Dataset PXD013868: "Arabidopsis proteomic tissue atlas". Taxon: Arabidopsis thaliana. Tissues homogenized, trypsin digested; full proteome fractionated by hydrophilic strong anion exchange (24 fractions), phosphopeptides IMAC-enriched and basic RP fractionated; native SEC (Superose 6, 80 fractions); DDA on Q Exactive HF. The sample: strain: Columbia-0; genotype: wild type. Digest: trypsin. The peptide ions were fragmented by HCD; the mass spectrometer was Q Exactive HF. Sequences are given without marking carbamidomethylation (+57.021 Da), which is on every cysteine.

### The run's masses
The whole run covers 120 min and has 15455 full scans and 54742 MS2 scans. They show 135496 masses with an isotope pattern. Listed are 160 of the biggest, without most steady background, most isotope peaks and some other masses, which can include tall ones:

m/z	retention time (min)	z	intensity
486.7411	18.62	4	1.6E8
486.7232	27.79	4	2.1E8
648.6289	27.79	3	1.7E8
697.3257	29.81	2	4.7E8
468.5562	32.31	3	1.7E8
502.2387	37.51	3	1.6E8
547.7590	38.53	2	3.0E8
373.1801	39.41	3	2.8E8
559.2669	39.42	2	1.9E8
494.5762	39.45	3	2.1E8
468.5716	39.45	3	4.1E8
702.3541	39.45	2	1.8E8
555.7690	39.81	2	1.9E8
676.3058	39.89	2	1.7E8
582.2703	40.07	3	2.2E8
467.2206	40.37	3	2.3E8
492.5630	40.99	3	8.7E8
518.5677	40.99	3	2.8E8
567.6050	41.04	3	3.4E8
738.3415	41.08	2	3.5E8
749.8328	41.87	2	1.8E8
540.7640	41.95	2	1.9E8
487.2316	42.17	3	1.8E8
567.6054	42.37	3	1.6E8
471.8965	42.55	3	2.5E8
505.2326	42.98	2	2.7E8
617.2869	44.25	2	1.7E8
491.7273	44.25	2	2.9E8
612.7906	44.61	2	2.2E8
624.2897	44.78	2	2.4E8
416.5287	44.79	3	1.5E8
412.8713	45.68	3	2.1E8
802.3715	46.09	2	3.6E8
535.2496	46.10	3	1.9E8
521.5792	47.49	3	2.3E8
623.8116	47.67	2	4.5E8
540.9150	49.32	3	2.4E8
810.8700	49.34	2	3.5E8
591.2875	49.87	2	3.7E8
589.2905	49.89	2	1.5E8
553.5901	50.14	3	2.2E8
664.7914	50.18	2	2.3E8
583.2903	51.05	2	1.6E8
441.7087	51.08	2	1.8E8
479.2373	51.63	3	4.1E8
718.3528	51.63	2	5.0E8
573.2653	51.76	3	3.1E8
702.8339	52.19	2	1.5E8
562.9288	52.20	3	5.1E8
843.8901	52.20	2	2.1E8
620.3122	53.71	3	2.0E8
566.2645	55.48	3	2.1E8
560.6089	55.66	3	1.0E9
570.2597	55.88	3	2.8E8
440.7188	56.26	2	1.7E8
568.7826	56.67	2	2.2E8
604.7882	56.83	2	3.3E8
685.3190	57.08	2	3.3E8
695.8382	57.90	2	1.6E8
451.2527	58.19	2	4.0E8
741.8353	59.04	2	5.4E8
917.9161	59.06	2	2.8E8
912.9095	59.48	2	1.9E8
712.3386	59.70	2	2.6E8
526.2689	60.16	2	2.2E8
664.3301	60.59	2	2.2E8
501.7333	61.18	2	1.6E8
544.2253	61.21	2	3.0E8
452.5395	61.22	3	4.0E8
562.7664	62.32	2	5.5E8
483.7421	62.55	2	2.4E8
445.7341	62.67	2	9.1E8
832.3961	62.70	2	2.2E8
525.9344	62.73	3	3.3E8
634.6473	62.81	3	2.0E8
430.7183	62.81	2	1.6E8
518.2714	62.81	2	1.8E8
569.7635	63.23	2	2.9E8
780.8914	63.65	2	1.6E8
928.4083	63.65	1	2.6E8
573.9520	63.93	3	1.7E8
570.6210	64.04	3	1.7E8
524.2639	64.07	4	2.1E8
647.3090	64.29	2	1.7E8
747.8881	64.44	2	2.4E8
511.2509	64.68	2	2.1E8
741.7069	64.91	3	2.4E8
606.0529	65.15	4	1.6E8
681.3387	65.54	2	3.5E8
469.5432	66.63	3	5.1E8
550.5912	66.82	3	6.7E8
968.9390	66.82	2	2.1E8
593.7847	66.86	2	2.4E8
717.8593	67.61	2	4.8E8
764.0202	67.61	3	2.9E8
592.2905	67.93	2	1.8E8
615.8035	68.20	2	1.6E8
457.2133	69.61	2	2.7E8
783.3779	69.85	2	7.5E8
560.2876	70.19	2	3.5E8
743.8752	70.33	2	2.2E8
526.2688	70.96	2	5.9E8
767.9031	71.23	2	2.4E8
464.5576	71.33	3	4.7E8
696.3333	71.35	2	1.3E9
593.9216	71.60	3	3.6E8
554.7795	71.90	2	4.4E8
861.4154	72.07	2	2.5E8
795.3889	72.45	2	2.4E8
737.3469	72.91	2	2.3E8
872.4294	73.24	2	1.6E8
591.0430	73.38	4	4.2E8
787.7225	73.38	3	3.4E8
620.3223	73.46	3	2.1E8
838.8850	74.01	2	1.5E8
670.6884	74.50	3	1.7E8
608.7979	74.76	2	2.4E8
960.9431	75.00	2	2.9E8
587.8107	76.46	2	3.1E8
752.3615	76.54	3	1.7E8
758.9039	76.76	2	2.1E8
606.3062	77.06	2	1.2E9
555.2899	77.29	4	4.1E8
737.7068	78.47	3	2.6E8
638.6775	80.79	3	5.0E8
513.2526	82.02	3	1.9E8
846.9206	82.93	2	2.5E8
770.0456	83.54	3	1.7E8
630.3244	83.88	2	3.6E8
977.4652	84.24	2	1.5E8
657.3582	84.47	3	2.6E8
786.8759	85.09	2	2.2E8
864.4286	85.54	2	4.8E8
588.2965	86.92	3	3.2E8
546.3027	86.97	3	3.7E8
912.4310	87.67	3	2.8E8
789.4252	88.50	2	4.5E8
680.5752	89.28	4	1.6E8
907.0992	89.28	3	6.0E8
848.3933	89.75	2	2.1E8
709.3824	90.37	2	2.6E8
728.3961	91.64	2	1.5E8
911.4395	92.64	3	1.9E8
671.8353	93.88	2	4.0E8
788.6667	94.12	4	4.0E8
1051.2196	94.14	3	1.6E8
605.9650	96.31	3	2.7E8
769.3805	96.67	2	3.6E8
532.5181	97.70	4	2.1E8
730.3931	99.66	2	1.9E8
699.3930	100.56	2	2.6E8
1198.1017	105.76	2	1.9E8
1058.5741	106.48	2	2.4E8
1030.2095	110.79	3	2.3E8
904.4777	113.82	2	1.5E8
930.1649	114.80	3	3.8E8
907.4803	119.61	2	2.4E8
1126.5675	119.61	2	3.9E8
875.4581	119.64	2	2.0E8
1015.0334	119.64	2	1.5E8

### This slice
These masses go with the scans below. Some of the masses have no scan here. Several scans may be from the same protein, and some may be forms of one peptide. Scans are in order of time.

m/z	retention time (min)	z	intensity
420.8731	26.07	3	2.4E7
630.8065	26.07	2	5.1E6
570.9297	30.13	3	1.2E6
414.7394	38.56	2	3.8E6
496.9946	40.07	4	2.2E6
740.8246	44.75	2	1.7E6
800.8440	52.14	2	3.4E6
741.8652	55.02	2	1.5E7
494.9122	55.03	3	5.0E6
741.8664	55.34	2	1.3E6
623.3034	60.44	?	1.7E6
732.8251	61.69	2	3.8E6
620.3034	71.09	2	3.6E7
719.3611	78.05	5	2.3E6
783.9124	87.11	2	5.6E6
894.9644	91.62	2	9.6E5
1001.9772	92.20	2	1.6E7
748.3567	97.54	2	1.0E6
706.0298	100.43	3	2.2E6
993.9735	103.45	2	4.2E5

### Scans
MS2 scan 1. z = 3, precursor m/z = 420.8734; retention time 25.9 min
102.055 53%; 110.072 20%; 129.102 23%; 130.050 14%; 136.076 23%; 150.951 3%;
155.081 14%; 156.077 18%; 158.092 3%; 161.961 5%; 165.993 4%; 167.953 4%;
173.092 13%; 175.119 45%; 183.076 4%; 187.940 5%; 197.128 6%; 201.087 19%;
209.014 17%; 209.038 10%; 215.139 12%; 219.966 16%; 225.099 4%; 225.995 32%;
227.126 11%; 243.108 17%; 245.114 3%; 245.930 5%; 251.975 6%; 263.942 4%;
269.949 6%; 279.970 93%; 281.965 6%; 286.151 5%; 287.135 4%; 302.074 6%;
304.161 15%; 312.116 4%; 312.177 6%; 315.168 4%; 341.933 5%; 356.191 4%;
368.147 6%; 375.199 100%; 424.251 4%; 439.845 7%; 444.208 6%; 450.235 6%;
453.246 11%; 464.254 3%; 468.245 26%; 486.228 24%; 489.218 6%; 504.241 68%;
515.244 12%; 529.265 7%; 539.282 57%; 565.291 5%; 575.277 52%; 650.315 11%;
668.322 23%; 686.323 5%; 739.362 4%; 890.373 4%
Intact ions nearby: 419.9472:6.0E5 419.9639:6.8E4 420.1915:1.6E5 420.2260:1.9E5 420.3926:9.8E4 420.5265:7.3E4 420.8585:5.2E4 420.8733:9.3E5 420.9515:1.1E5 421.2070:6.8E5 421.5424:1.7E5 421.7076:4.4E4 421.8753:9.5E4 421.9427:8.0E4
Sequences that fit:
1. EIKDAEAEAER [0.99]
Source protein: hypothetical protein (AT9943_LOCUS19289, A0A7G2FEZ6)
Peak identities: a1 at 102.06, y1-NH3 at 158.09, AE-CO internal at 173.09, y1 at 175.12, AE-H2O internal at 183.08, AE internal at 201.09, a2 at 215.14, y2-H2O at 286.15, y2-NH3 at 287.14, y2 at 304.16, KDA internal at 315.17, y3 at 375.20, KDAE internal at 444.21, b4-H2O at 468.25, y4-H2O at 486.23, y4 at 504.24, b5-H2O at 539.28, y5 at 575.28, b6-H2O at 668.32, b6 at 686.32, b7-H2O at 739.36, y8 at 890.37

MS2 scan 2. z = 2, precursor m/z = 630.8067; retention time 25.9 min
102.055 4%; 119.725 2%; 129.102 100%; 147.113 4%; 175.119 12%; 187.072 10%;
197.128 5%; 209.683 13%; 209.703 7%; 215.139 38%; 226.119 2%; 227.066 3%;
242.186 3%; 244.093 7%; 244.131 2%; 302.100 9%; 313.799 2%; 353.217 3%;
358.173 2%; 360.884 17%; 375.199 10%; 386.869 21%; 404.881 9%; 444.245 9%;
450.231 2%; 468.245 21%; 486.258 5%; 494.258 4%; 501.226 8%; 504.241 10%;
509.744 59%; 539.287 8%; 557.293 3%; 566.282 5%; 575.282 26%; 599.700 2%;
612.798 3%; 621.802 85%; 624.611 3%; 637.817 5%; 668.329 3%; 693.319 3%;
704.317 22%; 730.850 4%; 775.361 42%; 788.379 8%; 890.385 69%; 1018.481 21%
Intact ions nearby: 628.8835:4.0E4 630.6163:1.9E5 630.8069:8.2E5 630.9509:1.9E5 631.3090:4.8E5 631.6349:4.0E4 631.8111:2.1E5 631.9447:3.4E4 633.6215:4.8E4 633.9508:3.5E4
Same neutral mass as scan 1, in a different charge state and at about the same time. The peaks in common include that scan's y1, y3, y4, y5 and y8.
Sequences that fit:
1. EIKDAEAEAER [0.99]
Source protein: hypothetical protein (AT9943_LOCUS19289, A0A7G2FEZ6)
Peak identities: a1 at 102.06, y1 at 175.12, DA internal at 187.07, a2 at 215.14, IK internal at 242.19, KD internal at 244.13, b3-H2O at 353.22, y3-NH3 at 358.17, y3 at 375.20, b4-H2O at 468.25, b4 at 486.26, y9-NH3^2+ at 501.23, y4 at 504.24, y9^2+ at 509.74, b5-H2O at 539.29, b5 at 557.29, y10^2+ at 566.28, y5 at 575.28, prec-H2O^2+ at 621.80, b6-H2O at 668.33, y6 at 704.32, y7 at 775.36, y8 at 890.39, y9 at 1018.48

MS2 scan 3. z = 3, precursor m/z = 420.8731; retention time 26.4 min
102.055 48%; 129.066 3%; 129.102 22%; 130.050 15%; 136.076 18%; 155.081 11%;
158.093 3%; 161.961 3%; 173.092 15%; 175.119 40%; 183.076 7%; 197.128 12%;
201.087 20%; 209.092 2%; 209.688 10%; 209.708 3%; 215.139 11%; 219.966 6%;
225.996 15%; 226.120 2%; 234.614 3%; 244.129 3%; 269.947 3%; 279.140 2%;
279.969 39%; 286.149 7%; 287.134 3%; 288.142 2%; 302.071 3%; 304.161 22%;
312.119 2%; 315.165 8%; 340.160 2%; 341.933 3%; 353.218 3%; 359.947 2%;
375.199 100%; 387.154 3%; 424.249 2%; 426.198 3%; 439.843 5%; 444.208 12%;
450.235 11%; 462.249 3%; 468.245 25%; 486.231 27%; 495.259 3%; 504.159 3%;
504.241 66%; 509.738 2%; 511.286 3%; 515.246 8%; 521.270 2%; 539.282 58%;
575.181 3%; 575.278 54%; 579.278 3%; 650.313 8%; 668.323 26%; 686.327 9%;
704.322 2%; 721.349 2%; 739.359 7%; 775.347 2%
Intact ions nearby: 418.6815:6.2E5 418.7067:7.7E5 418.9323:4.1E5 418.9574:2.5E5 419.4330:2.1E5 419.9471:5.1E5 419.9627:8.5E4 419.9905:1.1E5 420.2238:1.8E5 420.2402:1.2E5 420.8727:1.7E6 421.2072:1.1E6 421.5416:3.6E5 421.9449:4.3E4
Same precursor as scan 1. Recurring here: scan 1's y1, y2, y3, y4 and y5.
Sequences that fit:
1. EIKDAEAEAER [0.99]
Source protein: hypothetical protein (AT9943_LOCUS19289, A0A7G2FEZ6)
Peak identities: a1 at 102.06, y1-NH3 at 158.09, AE-CO internal at 173.09, y1 at 175.12, AE-H2O internal at 183.08, AE internal at 201.09, a2 at 215.14, KD internal at 244.13, y5-H2O^2+ at 279.14, y2-H2O at 286.15, y2-NH3 at 287.13, y5^2+ at 288.14, y2 at 304.16, KDA internal at 315.17, b3-H2O at 353.22, y3 at 375.20, KDAE internal at 444.21, b4-H2O at 468.25, y4-H2O at 486.23, y4 at 504.24, y9^2+ at 509.74, b5-H2O at 539.28, y5 at 575.28, b6-H2O at 668.32, y6 at 704.32, b7-H2O at 739.36

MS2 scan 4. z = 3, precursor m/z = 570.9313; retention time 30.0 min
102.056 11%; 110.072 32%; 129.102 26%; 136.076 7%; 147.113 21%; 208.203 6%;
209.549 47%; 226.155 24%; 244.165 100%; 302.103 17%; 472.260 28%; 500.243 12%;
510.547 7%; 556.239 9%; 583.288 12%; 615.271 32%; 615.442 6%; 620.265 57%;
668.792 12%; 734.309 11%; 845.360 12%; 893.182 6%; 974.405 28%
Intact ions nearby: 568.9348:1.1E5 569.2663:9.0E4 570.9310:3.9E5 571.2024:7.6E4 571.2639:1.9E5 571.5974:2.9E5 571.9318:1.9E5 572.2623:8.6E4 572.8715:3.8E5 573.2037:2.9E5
Sequences that fit:
1. RLDDDTEEHQPMPK [0.99]
Source protein: Chromatin remodeling factor18 (CHR18, A0A1P8AQE4)
Peak identities: E immonium at 102.06, H immonium at 110.07, y1-H2O at 129.10, y1 at 147.11, y2-H2O at 226.16, y2 at 244.17, y4 at 472.26, b4 at 500.24, b9^2+ at 556.24, y5-NH3 at 583.29, b5 at 615.27, b10^2+ at 620.27, b11^2+ at 668.79, b12^2+ at 734.31, b7 at 845.36, b8 at 974.41

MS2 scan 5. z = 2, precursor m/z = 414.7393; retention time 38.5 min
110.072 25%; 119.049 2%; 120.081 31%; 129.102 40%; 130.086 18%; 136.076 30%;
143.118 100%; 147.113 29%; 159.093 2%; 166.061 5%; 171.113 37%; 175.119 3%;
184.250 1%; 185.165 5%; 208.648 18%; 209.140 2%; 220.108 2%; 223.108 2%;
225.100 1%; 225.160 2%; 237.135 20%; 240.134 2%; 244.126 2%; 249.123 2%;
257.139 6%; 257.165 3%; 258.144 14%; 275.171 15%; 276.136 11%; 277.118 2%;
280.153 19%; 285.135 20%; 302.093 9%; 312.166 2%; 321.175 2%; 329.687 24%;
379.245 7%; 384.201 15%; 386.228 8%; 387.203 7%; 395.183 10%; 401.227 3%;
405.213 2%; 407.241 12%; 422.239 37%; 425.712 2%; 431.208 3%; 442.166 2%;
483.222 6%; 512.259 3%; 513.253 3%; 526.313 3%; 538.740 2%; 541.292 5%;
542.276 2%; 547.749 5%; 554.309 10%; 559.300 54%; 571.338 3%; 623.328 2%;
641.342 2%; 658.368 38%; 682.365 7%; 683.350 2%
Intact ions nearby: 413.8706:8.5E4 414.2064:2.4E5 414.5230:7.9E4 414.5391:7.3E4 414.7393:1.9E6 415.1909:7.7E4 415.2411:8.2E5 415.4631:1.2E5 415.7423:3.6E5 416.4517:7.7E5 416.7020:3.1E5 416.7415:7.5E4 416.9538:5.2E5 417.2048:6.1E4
Sequences that fit:
1. GLVHFQK [0.99]
Source protein: Germin-like protein subfamily 2 member 1 (GLP4, P94014) (or a close relative)
Peak identities: H immonium at 110.07, F immonium at 120.08, y1-H2O at 129.10, y1-NH3 at 130.09, a2 at 143.12, y1 at 147.11, b2 at 171.11, VH-CO internal at 209.14, VH internal at 237.14, HF-CO internal at 257.14, y2-NH3 at 258.14, y2 at 275.17, FQ internal at 276.14, y4^2+ at 280.15, HF internal at 285.14, y5-NH3^2+ at 321.18, y5^2+ at 329.69, a4 at 379.25, VHF internal at 384.20, y6^2+ at 386.23, y3-NH3 at 405.21, b4 at 407.24, y3 at 422.24, VHFQ internal at 512.26, a5 at 526.31, y4-NH3 at 542.28, b5 at 554.31, y4 at 559.30, y5-NH3 at 641.34, y5 at 658.37, b6 at 682.37

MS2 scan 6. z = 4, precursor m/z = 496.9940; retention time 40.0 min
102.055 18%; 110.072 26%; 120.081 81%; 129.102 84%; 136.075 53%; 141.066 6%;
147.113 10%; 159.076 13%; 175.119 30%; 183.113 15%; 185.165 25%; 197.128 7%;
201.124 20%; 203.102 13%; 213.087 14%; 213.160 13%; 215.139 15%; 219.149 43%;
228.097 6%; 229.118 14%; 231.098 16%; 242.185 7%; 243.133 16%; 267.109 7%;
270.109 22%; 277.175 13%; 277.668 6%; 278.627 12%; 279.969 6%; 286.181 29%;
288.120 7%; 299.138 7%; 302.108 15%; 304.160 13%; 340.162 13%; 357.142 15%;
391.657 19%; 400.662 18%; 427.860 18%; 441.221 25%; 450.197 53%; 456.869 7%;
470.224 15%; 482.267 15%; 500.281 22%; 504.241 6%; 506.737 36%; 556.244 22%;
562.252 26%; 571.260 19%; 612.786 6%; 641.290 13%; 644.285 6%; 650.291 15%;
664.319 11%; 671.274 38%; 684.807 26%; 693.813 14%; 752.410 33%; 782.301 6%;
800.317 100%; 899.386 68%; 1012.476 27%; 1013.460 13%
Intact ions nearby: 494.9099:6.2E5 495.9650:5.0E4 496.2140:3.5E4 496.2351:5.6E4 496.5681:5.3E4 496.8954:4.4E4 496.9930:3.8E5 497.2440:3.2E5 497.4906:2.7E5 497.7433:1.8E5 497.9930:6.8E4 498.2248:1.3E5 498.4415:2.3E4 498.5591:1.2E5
Sequences that fit:
1. LKNGSVSGTELVEDDHER [0.99]
Source protein: hypothetical protein (AT9943_LOCUS19289, A0A7G2FEZ6)
Peak identities: E immonium at 102.06, H immonium at 110.07, GT-H2O internal at 141.07, GT internal at 159.08, y1 at 175.12, LV-CO internal at 185.17, VE-CO internal at 201.12, TE-CO internal at 203.10, TE-H2O internal at 213.09, LV internal at 213.16, EL-CO internal at 215.14, VE internal at 229.12, TE internal at 231.10, b2 at 242.19, EL internal at 243.13, HE internal at 267.11, GTE-H2O internal at 270.11, y4^2+ at 278.63, GTE internal at 288.12, y2 at 304.16, y6-H2O^2+ at 391.66, y6^2+ at 400.66, y3 at 441.22, y7^2+ at 450.20, b5-H2O at 482.27, b5 at 500.28, y8^2+ at 506.74, y4 at 556.24, y9-H2O^2+ at 562.25, y9^2+ at 571.26, y11-H2O^2+ at 641.29, y11^2+ at 650.29, y5 at 671.27, y12-H2O^2+ at 684.81, y12^2+ at 693.81, y6-H2O at 782.30, y6 at 800.32, y7 at 899.39, y8 at 1012.48

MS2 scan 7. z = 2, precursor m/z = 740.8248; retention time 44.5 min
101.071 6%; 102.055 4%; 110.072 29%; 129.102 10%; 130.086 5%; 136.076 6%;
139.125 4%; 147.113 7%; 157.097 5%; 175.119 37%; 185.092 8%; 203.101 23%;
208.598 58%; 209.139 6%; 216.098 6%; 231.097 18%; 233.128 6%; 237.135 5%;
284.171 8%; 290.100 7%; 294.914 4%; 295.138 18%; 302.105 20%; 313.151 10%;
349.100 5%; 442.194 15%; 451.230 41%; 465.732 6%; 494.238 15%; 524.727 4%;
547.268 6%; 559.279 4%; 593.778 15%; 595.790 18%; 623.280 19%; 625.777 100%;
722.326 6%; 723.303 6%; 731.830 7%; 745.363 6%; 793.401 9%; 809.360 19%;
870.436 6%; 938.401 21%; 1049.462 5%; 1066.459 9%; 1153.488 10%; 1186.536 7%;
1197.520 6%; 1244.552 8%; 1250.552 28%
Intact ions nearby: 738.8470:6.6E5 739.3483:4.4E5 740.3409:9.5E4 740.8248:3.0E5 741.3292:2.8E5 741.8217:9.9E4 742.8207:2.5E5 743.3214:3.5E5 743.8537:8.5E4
Sequences that fit:
1. TEPSQEWETM[+15.9949]AR [0.99]
Source protein: O-fucosyltransferase family protein (AT9943_LOCUS21813, A0A7G2FJJ1)
Peak identities: Q immonium at 101.07, E immonium at 102.06, PS-CO internal at 157.10, y1 at 175.12, PS internal at 185.09, a2 at 203.10, SQ internal at 216.10, b2 at 231.10, PSQ-H2O internal at 295.14, PSQ internal at 313.15, EPSQ internal at 442.19, y4 at 494.24, y8-H2O^2+ at 524.73, y5-CH4SO at 559.28, y10-CH4SO^2+ at 593.78, y5 at 623.28, y10^2+ at 625.78, y6-CH4SO at 745.36, y6 at 809.36, y7 at 938.40, y8 at 1066.46, y9 at 1153.49, y10 at 1250.55

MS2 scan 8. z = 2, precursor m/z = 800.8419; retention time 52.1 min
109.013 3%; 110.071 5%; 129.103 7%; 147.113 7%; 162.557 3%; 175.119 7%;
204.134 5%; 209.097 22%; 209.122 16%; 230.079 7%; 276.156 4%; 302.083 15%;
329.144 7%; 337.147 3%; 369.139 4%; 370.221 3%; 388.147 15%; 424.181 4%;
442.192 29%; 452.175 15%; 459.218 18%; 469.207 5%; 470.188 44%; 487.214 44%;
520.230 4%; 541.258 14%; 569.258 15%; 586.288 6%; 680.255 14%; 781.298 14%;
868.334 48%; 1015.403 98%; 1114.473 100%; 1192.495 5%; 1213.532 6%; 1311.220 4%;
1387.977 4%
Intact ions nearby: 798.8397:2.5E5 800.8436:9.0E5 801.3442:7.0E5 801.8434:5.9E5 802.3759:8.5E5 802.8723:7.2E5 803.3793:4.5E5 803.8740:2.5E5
Sequences that fit:
1. GTDNVVFSTCDEEK [0.99]
Source protein: hypothetical protein (AT9943_LOCUS13167, A0A7G2ETT7)
Peak identities: y1-H2O at 129.10, y1 at 147.11, DN internal at 230.08, y2 at 276.16, DNV internal at 329.14, b4 at 388.15, a5 at 459.22, b5-H2O at 469.21, b5-NH3 at 470.19, b5 at 487.21, y4 at 520.23, b6-NH3 at 569.26, b6 at 586.29, y5 at 680.26, y6 at 781.30, y7 at 868.33, y8 at 1015.40, y9 at 1114.47, y10 at 1213.53

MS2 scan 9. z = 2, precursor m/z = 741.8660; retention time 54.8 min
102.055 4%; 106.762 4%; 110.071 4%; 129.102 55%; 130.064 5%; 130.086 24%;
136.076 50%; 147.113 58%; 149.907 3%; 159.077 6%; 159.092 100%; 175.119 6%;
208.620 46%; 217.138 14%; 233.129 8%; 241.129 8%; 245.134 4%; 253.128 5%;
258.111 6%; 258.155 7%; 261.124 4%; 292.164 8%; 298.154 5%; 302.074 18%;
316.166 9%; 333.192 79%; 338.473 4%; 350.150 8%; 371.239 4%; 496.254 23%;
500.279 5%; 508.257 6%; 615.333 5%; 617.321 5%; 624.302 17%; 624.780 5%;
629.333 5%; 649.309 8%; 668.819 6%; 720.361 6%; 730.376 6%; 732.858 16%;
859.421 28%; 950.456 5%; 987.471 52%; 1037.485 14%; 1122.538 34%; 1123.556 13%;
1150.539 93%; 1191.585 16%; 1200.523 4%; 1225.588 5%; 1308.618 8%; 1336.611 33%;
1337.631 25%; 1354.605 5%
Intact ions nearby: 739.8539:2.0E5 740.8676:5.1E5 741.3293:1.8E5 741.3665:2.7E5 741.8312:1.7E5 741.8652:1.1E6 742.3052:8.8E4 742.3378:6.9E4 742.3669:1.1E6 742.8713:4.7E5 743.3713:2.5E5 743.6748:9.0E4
Sequences that fit:
1. TRLEETEQYWK [0.99]
Source protein: Protein phosphatase methylesterase 1 (At4g10050, A0A654FMS2)
Peak identities: E immonium at 102.06, y1-H2O at 129.10, y1-NH3 at 130.09, Y immonium at 136.08, y1 at 147.11, W immonium at 159.09, b2-NH3 at 241.13, b2 at 258.16, y2-NH3 at 316.17, y2 at 333.19, YW internal at 350.15, b3 at 371.24, y3 at 496.25, b4 at 500.28, y4 at 624.30, b5 at 629.33, b10^2+ at 668.82, b6 at 730.38, prec-H2O^2+ at 732.86, b7 at 859.42, b8 at 987.47, a9 at 1122.54, b9 at 1150.54, y9 at 1225.59, a10 at 1308.62, b10 at 1336.61

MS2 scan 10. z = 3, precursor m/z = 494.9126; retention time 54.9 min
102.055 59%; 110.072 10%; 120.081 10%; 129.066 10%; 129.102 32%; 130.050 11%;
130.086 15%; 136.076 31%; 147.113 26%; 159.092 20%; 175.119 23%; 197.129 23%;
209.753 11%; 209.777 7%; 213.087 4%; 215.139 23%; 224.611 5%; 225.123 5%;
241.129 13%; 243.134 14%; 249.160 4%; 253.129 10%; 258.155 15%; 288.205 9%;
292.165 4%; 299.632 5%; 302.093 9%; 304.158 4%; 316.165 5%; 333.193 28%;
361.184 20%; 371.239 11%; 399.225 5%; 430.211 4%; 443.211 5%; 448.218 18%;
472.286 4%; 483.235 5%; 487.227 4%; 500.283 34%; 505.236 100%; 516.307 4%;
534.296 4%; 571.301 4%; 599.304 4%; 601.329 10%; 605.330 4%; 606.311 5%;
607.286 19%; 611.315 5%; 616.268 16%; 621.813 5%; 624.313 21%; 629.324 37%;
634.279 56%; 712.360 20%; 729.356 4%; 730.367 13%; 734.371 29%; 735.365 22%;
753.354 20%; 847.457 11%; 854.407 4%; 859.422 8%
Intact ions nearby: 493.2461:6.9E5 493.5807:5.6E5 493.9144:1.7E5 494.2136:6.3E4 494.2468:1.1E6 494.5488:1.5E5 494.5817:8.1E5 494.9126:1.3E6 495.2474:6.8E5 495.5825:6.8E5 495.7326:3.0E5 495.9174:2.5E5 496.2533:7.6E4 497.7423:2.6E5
Same neutral mass as scan 9, in a different charge state and at about the same time. The peaks in common include scan 9's b3, b4, b5, b6, b7, y1, y2 and y4.
Sequences that fit:
1. TRLEETEQYWK [0.99]
Source protein: Protein phosphatase methylesterase 1 (At4g10050, A0A654FMS2)
Peak identities: E immonium at 102.06, y1-H2O at 129.10, y1-NH3 at 130.09, Y immonium at 136.08, y1 at 147.11, W immonium at 159.09, b2-NH3 at 241.13, b2 at 258.16, y2-NH3 at 316.17, y2 at 333.19, b3 at 371.24, b7^2+ at 430.21, a4 at 472.29, b4 at 500.28, a5 at 601.33, y4-NH3 at 607.29, b5-H2O at 611.32, y4 at 624.31, b5 at 629.32, b6-H2O at 712.36, b6 at 730.37, y5 at 753.35, y6 at 854.41, b7 at 859.42

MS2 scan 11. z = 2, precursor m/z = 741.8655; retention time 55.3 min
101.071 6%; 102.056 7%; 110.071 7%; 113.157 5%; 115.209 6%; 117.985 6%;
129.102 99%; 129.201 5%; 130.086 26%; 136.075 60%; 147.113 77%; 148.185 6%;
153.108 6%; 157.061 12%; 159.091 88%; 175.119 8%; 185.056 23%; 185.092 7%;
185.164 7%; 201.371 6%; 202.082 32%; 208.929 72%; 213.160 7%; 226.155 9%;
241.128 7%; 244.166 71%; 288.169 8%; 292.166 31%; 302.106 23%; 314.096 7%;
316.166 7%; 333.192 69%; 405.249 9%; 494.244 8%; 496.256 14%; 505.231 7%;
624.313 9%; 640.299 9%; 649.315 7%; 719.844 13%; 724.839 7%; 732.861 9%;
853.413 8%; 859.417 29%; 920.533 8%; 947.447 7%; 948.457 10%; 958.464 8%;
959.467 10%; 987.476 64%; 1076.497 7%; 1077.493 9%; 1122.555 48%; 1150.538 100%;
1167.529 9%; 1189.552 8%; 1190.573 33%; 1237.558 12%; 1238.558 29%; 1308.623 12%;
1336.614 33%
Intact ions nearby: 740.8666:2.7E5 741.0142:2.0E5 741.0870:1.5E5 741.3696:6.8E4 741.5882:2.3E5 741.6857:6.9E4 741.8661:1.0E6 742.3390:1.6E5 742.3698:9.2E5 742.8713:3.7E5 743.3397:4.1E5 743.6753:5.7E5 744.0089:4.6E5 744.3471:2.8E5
The same neutral mass as scan 10, at another charge and at about the same time. The peaks in common include that scan's b7, y1, y2 and y4.
Sequences that fit:
1. TRLEETEQYWK [0.90]
Source protein: Protein phosphatase methylesterase 1 (At4g10050, A0A654FMS2)
Peak identities: Q immonium at 101.07, E immonium at 102.06, y1-H2O at 129.10, y1-NH3 at 130.09, Y immonium at 136.08, y1 at 147.11, W immonium at 159.09, b2-NH3 at 241.13, y2-NH3 at 316.17, y2 at 333.19, b8^2+ at 494.24, y3 at 496.26, y4 at 624.31, prec-H2O^2+ at 732.86, b7 at 859.42, b8 at 987.48, b9 at 1150.54, a10 at 1308.62, b10 at 1336.61

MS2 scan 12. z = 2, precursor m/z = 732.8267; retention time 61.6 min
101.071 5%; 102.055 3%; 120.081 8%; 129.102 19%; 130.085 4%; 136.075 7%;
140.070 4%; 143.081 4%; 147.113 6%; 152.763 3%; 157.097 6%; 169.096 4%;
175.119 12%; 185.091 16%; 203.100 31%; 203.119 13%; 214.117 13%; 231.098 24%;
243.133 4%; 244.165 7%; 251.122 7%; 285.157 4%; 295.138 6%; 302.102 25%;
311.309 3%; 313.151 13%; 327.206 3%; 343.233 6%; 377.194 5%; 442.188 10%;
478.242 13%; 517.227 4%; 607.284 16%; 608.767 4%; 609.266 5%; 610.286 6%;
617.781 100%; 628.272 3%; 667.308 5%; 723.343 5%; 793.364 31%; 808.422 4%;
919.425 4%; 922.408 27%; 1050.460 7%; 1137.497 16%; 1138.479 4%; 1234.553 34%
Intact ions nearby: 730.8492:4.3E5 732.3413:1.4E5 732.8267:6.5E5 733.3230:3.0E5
Against scan 7, this peptide measures about 16.00 Da lighter. Recurring here: scan 7's b2 and y1. Shifted by that mass: that scan's y4 to 478.24, y5 to 607.28, y6 to 793.36, y7 to 922.41, y8 to 1050.46.
Sequences that fit:
1. TEPSQEWETMAR [0.99]
Source protein: O-fucosyltransferase family protein (AT9943_LOCUS21813, A0A7G2FJJ1)
Peak identities: Q immonium at 101.07, E immonium at 102.06, PS-CO internal at 157.10, y1 at 175.12, PS internal at 185.09, a2 at 203.10, b2 at 231.10, PSQ-H2O internal at 295.14, PSQ internal at 313.15, y3 at 377.19, y4 at 478.24, y8-NH3^2+ at 517.23, y5 at 607.28, y10-H2O^2+ at 608.77, y10-NH3^2+ at 609.27, y10^2+ at 617.78, PSQEW internal at 628.27, y6 at 793.36, y7 at 922.41, y8 at 1050.46, y9 at 1137.50, y10 at 1234.55

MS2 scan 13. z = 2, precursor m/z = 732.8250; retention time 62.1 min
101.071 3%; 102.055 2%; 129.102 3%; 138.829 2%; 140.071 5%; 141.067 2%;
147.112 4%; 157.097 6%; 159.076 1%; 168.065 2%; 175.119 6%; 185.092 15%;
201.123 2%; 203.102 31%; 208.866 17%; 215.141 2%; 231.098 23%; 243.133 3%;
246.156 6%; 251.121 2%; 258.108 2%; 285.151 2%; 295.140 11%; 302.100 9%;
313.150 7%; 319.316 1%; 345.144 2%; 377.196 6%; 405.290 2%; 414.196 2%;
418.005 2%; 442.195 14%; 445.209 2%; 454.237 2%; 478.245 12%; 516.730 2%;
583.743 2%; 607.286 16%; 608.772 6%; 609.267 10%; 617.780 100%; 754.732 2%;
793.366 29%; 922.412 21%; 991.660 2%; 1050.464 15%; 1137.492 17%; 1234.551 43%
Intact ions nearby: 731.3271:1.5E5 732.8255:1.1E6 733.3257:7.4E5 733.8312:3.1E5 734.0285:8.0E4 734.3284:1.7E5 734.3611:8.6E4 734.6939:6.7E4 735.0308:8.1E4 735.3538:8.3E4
Same precursor as scan 12. Shared peaks include that scan's y4, y5, y6, y7, y8, y9, y10 and y10^2+.
Sequences that fit:
1. TEPSQEWETMAR [0.99]
Source protein: O-fucosyltransferase family protein (AT9943_LOCUS21813, A0A7G2FJJ1)
Peak identities: Q immonium at 101.07, E immonium at 102.06, PS-CO internal at 157.10, y1 at 175.12, PS internal at 185.09, a2 at 203.10, b2 at 231.10, y2 at 246.16, QE internal at 258.11, PSQ-H2O internal at 295.14, PSQ internal at 313.15, y3 at 377.20, EPSQ internal at 442.20, y4 at 478.25, y8-H2O^2+ at 516.73, y5 at 607.29, y10-H2O^2+ at 608.77, y10-NH3^2+ at 609.27, y10^2+ at 617.78, y6 at 793.37, y7 at 922.41, y8 at 1050.46, y9 at 1137.49, y10 at 1234.55

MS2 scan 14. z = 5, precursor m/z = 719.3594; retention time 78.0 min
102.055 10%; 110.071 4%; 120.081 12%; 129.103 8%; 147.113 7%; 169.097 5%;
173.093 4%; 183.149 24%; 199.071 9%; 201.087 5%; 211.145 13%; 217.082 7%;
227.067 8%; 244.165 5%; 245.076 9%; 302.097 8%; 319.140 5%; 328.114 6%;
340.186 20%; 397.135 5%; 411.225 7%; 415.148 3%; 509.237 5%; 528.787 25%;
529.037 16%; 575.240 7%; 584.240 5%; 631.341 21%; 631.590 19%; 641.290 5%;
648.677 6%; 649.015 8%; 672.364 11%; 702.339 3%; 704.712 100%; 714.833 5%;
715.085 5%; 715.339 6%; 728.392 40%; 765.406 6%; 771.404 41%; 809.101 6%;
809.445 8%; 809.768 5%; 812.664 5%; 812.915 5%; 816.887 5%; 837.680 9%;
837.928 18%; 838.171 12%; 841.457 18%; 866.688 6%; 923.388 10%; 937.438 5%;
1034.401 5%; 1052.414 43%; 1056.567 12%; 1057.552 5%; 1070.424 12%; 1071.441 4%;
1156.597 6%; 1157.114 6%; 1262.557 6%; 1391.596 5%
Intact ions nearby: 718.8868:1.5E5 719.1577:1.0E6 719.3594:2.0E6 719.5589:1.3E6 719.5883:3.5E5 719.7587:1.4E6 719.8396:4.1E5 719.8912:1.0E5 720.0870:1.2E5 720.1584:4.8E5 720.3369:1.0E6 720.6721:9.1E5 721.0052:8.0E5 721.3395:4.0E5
Sequences that fit:
1. EDTSEEHLEPIEAPASVFAARPLRPPSTNSSEK at M+1 [0.90]
Source protein: Protein phosphatase methylesterase 1 (At4g10050, A0A654FMS2)
Peak identities: a1 at 102.06, H immonium at 110.07, F immonium at 120.08, y1-H2O at 129.10, y1 at 147.11, AP internal at 169.10, y3-H2O^2+ at 173.09, PI-CO internal at 183.15, EA internal at 201.09, PI internal at 211.15, a2 at 217.08, b2-H2O at 227.07, b2 at 245.08, b3-H2O at 328.11, LEP internal at 340.19, PIEA internal at 411.23, b4-H2O at 415.15, EEHL internal at 509.24, b10-H2O^2+ at 575.24, b10^2+ at 584.24, y18^3+ at 648.68, y18^3+ M+1 at 649.02, y19^3+ at 672.36, y20^3+ at 704.71, y21^3+ at 728.39, y22^3+ at 771.40, y23^3+ at 809.10, y24^3+ at 841.46, b8-H2O at 923.39, b9-H2O at 1052.41, y20^2+ at 1056.57, b9 at 1070.42, y22^2+ at 1156.60, b11-H2O at 1262.56, b12-H2O at 1391.60

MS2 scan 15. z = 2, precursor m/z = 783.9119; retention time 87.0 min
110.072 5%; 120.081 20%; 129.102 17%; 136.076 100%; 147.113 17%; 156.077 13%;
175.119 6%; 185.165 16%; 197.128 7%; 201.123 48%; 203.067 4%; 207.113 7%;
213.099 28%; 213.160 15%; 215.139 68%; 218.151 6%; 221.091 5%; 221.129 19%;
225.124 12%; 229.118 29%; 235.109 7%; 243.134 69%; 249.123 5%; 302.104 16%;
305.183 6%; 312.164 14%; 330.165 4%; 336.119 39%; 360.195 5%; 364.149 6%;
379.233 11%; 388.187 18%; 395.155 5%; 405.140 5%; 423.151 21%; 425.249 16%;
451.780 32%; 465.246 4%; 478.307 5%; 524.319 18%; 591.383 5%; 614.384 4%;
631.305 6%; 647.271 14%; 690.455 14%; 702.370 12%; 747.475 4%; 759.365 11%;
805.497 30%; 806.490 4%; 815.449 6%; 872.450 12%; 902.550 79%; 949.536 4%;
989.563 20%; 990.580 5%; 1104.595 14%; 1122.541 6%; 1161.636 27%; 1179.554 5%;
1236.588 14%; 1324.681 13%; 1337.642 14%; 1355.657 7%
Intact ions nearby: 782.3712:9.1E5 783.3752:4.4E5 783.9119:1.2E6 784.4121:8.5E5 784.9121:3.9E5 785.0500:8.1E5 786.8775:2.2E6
Sequences that fit:
1. ELYGDSPPAIVLVGH [0.99]
Source protein: Protein phosphatase methylesterase 1 (At4g10050, A0A654FMS2)
Peak identities: H immonium at 110.07, Y immonium at 136.08, y1 at 156.08, IV-CO internal at 185.17, DS internal at 203.07, y2 at 213.10, IV internal at 213.16, a2 at 215.14, YG internal at 221.09, b2-H2O at 225.12, b2 at 243.13, y3 at 312.16, YGD internal at 336.12, PPAI internal at 379.23, b3-H2O at 388.19, YGDS internal at 423.15, y4 at 425.25, y9^2+ at 451.78, y5 at 524.32, PPAIVL internal at 591.38, b6-H2O at 647.27, y8 at 805.50, y9 at 902.55, y10 at 989.56, y11 at 1104.60, y12 at 1161.64, y13 at 1324.68

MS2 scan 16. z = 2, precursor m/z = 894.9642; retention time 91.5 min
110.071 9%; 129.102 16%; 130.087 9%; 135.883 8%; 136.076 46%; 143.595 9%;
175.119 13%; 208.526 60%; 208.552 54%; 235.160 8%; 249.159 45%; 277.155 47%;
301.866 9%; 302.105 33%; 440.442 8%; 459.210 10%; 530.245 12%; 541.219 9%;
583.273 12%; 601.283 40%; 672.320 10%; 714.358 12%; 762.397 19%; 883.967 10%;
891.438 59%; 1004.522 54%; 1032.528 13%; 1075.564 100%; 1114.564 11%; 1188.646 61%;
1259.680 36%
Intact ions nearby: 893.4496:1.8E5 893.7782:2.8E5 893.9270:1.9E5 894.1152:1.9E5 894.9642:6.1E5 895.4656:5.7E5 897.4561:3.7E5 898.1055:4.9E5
Sequences that fit:
1. LTDEAALAIESATQLDK [0.99]
Source protein: hypothetical protein (AT9943_LOCUS13167, A0A7G2ETT7)
Peak identities: y1-H2O at 129.10, y1-NH3 at 130.09, b4 at 459.21, b5 at 530.25, b6-H2O at 583.27, b6 at 601.28, b7 at 714.36, y7 at 762.40, y8 at 891.44, y9 at 1004.52, y10 at 1075.56, b11 at 1114.56, y11 at 1188.65, y12 at 1259.68

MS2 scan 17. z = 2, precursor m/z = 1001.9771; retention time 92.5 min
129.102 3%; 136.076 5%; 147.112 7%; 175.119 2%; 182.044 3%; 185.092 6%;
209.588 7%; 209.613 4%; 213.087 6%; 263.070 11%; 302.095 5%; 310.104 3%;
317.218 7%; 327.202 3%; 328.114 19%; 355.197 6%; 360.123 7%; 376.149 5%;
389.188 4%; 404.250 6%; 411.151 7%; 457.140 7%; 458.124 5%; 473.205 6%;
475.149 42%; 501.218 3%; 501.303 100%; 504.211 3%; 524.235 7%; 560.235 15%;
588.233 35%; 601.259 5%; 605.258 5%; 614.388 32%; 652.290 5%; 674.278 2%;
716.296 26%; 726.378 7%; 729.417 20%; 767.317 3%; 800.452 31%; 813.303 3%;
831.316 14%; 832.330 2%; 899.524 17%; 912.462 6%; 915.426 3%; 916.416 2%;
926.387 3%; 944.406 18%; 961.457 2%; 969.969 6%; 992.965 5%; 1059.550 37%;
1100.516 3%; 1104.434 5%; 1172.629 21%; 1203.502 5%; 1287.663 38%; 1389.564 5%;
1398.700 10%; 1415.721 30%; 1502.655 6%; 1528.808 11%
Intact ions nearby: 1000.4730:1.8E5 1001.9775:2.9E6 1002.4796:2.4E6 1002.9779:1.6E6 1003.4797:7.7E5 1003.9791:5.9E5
Sequences that fit:
1. DPDM[+15.9949]LQDLCVADLPSGIK [0.99]
Source protein: Germin-like protein subfamily 2 member 1 (GLP4, P94014)
Peak identities: y1-H2O at 129.10, y1 at 147.11, a2 at 185.09, b2 at 213.09, DM[+15.9949] internal at 263.07, b3-H2O at 310.10, y3 at 317.22, b3 at 328.11, LPSG internal at 355.20, PDM[+15.9949] internal at 360.12, M[+15.9949]LQ internal at 389.19, y4 at 404.25, b4-CH4SO at 411.15, b4-H2O at 457.14, PDM[+15.9949]L internal at 473.21, b4 at 475.15, y5 at 501.30, DM[+15.9949]LQ internal at 504.21, b5-CH4SO at 524.24, a5 at 560.24, b5 at 588.23, y6 at 614.39, b6-CH4SO at 652.29, b6 at 716.30, y7 at 729.42, b7-CH4SO at 767.32, y8 at 800.45, b7-H2O at 813.30, b7 at 831.32, y9 at 899.52, b8-H2O at 926.39, b8 at 944.41, prec-H2O^2+ at 992.97, y10 at 1059.55, b9 at 1104.43, y11 at 1172.63, b10 at 1203.50, y12 at 1287.66, b12 at 1389.56, y13-NH3 at 1398.70, y13 at 1415.72, b13 at 1502.66, y14 at 1528.81

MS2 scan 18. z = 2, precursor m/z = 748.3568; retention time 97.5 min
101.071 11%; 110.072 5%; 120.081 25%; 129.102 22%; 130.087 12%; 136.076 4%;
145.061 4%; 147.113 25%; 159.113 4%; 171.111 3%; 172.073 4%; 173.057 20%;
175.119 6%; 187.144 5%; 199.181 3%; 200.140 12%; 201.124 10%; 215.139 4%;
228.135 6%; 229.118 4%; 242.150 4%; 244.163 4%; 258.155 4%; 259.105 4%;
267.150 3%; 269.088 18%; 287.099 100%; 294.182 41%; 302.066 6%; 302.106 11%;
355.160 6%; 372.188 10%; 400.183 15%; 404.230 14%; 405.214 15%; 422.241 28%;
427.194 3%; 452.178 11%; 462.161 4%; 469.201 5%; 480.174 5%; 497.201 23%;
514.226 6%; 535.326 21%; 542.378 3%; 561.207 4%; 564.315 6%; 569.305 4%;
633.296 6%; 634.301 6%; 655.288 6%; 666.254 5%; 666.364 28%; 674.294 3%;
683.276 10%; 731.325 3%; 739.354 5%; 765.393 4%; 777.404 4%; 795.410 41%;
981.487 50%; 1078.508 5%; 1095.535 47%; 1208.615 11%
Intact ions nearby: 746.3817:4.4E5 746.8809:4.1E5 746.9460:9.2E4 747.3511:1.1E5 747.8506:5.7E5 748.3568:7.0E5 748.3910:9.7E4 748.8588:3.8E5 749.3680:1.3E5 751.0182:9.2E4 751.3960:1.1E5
Sequences that fit:
1. DGNLNWEMLQFK at M+1 [0.99]
Source protein: DNA mismatch repair protein MSH1, mitochondrial (MSH1, Q84LK0)
Peak identities: Q immonium at 101.07, F immonium at 120.08, y1-H2O at 129.10, y1-NH3 at 130.09, a2 at 145.06, y1 at 147.11, GN internal at 172.07, b2 at 173.06, NL-CO internal at 200.14, NL internal at 228.14, LQ internal at 242.15, a3 at 259.11, b3-H2O at 269.09, b3 at 287.10, y2 at 294.18, a4 at 372.19, b4 at 400.18, y3-H2O at 404.23, y3-NH3 at 405.21, y3 at 422.24, b5-NH3 at 497.20, b5 at 514.23, y4 at 535.33, y5 at 666.36, b6-NH3 at 683.28, y6-H2O at 777.40, y6 at 795.41, y7 at 981.49, y8-NH3 at 1078.51, y8 at 1095.54, y9 at 1208.62

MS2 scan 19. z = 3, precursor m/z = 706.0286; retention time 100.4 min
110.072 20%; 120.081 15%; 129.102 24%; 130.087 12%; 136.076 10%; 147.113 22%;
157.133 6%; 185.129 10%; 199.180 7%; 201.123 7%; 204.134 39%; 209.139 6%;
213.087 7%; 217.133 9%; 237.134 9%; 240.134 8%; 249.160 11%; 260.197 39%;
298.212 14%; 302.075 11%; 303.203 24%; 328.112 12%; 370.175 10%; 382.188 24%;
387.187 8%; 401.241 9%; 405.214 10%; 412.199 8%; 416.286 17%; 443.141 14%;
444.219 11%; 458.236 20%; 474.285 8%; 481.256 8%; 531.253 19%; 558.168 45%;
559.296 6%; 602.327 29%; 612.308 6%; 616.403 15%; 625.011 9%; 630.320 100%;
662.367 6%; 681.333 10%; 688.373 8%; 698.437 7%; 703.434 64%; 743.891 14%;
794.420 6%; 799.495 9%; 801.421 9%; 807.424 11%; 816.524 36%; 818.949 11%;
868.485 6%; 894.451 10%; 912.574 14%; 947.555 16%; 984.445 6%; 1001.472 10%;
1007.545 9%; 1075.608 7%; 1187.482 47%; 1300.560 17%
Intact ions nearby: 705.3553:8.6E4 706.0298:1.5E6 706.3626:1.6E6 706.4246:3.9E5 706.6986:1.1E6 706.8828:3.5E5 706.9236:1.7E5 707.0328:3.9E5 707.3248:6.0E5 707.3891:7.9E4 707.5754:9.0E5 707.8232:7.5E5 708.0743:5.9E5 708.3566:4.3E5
Sequences that fit:
1. RTADSVPDDDDLLSSILVGK [0.99]
Source protein: hypothetical protein (AT9943_LOCUS19289, A0A7G2FEZ6)
Peak identities: y1-H2O at 129.10, y1-NH3 at 130.09, y1 at 147.11, LS internal at 201.12, y2 at 204.13, PD internal at 213.09, y3 at 303.20, PDD internal at 328.11, LLSS internal at 401.24, y4 at 416.29, PDDD internal at 443.14, b4 at 444.22, b5 at 531.25, PDDDD internal at 558.17, a6 at 602.33, b6-H2O at 612.31, y6 at 616.40, b6 at 630.32, y7 at 703.43, y14^2+ at 743.89, y8-NH3 at 799.50, y8 at 816.52, y17^2+ at 894.45, y9-NH3 at 912.57, b11 at 1187.48, b12 at 1300.56

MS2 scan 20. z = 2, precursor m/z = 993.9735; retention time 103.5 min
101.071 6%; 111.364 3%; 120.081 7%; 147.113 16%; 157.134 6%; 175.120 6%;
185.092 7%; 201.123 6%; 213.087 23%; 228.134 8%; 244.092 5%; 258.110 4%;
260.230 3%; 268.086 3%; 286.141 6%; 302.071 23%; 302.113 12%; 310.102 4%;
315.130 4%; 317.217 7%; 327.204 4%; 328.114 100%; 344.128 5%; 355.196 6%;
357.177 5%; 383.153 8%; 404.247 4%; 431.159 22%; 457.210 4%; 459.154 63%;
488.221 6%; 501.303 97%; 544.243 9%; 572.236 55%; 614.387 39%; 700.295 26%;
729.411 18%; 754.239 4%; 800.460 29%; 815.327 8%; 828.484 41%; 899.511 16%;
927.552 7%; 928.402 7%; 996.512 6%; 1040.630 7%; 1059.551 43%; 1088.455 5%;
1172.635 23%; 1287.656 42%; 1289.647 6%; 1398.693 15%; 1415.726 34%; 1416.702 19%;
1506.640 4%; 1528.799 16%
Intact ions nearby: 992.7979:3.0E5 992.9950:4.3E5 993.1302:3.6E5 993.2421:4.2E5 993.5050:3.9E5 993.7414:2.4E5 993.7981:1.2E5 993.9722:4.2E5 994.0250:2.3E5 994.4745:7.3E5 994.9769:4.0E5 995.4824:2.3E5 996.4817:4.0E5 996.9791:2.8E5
Against scan 17, the neutral mass is about 16.01 Da lighter. Shared peaks include scan 17's y7, y8, y9, y10, y11, y12, y13 and y14. Shifted by that mass: that scan's b5 to 572.24, b6 to 700.30, b7 to 815.33, b8 to 928.40.
Sequences that fit:
1. DPDMLQDLCVADLPSGIK [0.99]
Source protein: Germin-like protein subfamily 2 member 1 (GLP4, P94014)
Peak identities: Q immonium at 101.07, y1 at 147.11, a2 at 185.09, b2 at 213.09, QD internal at 244.09, VAD internal at 286.14, b3-H2O at 310.10, y3 at 317.22, b3 at 328.11, PDM internal at 344.13, LPSG internal at 355.20, LQD internal at 357.18, y4 at 404.25, a4 at 431.16, PDML internal at 457.21, b4 at 459.15, DMLQ internal at 488.22, y5 at 501.30, a5 at 544.24, b5 at 572.24, y6 at 614.39, b6 at 700.30, y7 at 729.41, y8 at 800.46, b7 at 815.33, y9 at 899.51, b8 at 928.40, y10 at 1059.55, b9 at 1088.46, y11 at 1172.64, y12 at 1287.66, y13-NH3 at 1398.69, y13 at 1415.73, y14 at 1528.80

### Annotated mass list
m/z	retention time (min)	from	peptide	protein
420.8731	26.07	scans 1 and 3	EIKDAEAEAER	hypothetical protein (A0A7G2FEZ6)
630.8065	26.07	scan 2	EIKDAEAEAER	hypothetical protein (A0A7G2FEZ6)
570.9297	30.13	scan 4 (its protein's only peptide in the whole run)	RLDDDTEEHQPMPK	CHR18 (rests on one peptide)
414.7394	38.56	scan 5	GLVHFQK	GLP4 (or a close relative)
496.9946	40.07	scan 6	LKNGSVSGTELVEDDHER	hypothetical protein (A0A7G2FEZ6)
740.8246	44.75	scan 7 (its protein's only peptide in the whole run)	TEPSQEWETM[+15.9949]AR	O-fucosyltransferase family protein (A0A7G2FJJ1) (rests on one peptide)
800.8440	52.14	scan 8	GTDNVVFSTCDEEK	hypothetical protein (A0A7G2ETT7)
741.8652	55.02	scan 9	TRLEETEQYWK	Protein phosphatase methylesterase 1 (A0A654FMS2)
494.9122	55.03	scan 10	TRLEETEQYWK	Protein phosphatase methylesterase 1 (A0A654FMS2)
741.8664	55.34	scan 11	TRLEETEQYWK	Protein phosphatase methylesterase 1 (A0A654FMS2)
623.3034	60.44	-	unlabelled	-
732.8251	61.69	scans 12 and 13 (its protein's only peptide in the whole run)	TEPSQEWETMAR	O-fucosyltransferase family protein (A0A7G2FJJ1) (rests on one peptide)
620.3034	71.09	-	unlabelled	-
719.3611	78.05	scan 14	EDTSEEHLEPIEAPASVFAARPLRPPSTNSSEK at M+1	Protein phosphatase methylesterase 1 (A0A654FMS2)
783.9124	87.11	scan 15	ELYGDSPPAIVLVGH	Protein phosphatase methylesterase 1 (A0A654FMS2)
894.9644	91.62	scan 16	LTDEAALAIESATQLDK	hypothetical protein (A0A7G2ETT7)
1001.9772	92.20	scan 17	DPDM[+15.9949]LQDLCVADLPSGIK	GLP4
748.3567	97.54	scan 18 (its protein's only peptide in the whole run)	DGNLNWEMLQFK at M+1	MSH1 (rests on one peptide)
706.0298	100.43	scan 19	RTADSVPDDDDLLSSILVGK	hypothetical protein (A0A7G2FEZ6)
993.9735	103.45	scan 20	DPDMLQDLCVADLPSGIK	GLP4

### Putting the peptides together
- Scans 1, 2, 3, 6 and 19: 3 peptides of hypothetical protein (AT9943_LOCUS19289, A0A7G2FEZ6). These scans cover residues 125-153 and 1031-1050 of its 1553 residues.
- Scans 5, 17 and 20: 2 peptides of Germin-like protein subfamily 2 member 1 (GLP4, P94014). These scans cover residues 24-41 and 152-158 of its 219 residues. 1 of the peptides could also come from a close relative.
- Scans 8 and 16: 2 peptides of hypothetical protein (AT9943_LOCUS13167, A0A7G2ETT7). These scans cover residues 115-131 and 290-303 of its 565 residues.
- Scans 9, 10, 11, 14 and 15: 3 peptides of Protein phosphatase methylesterase 1 (At4g10050, A0A654FMS2). These scans cover residues 12-44, 141-155 and 248-258 of its 350 residues.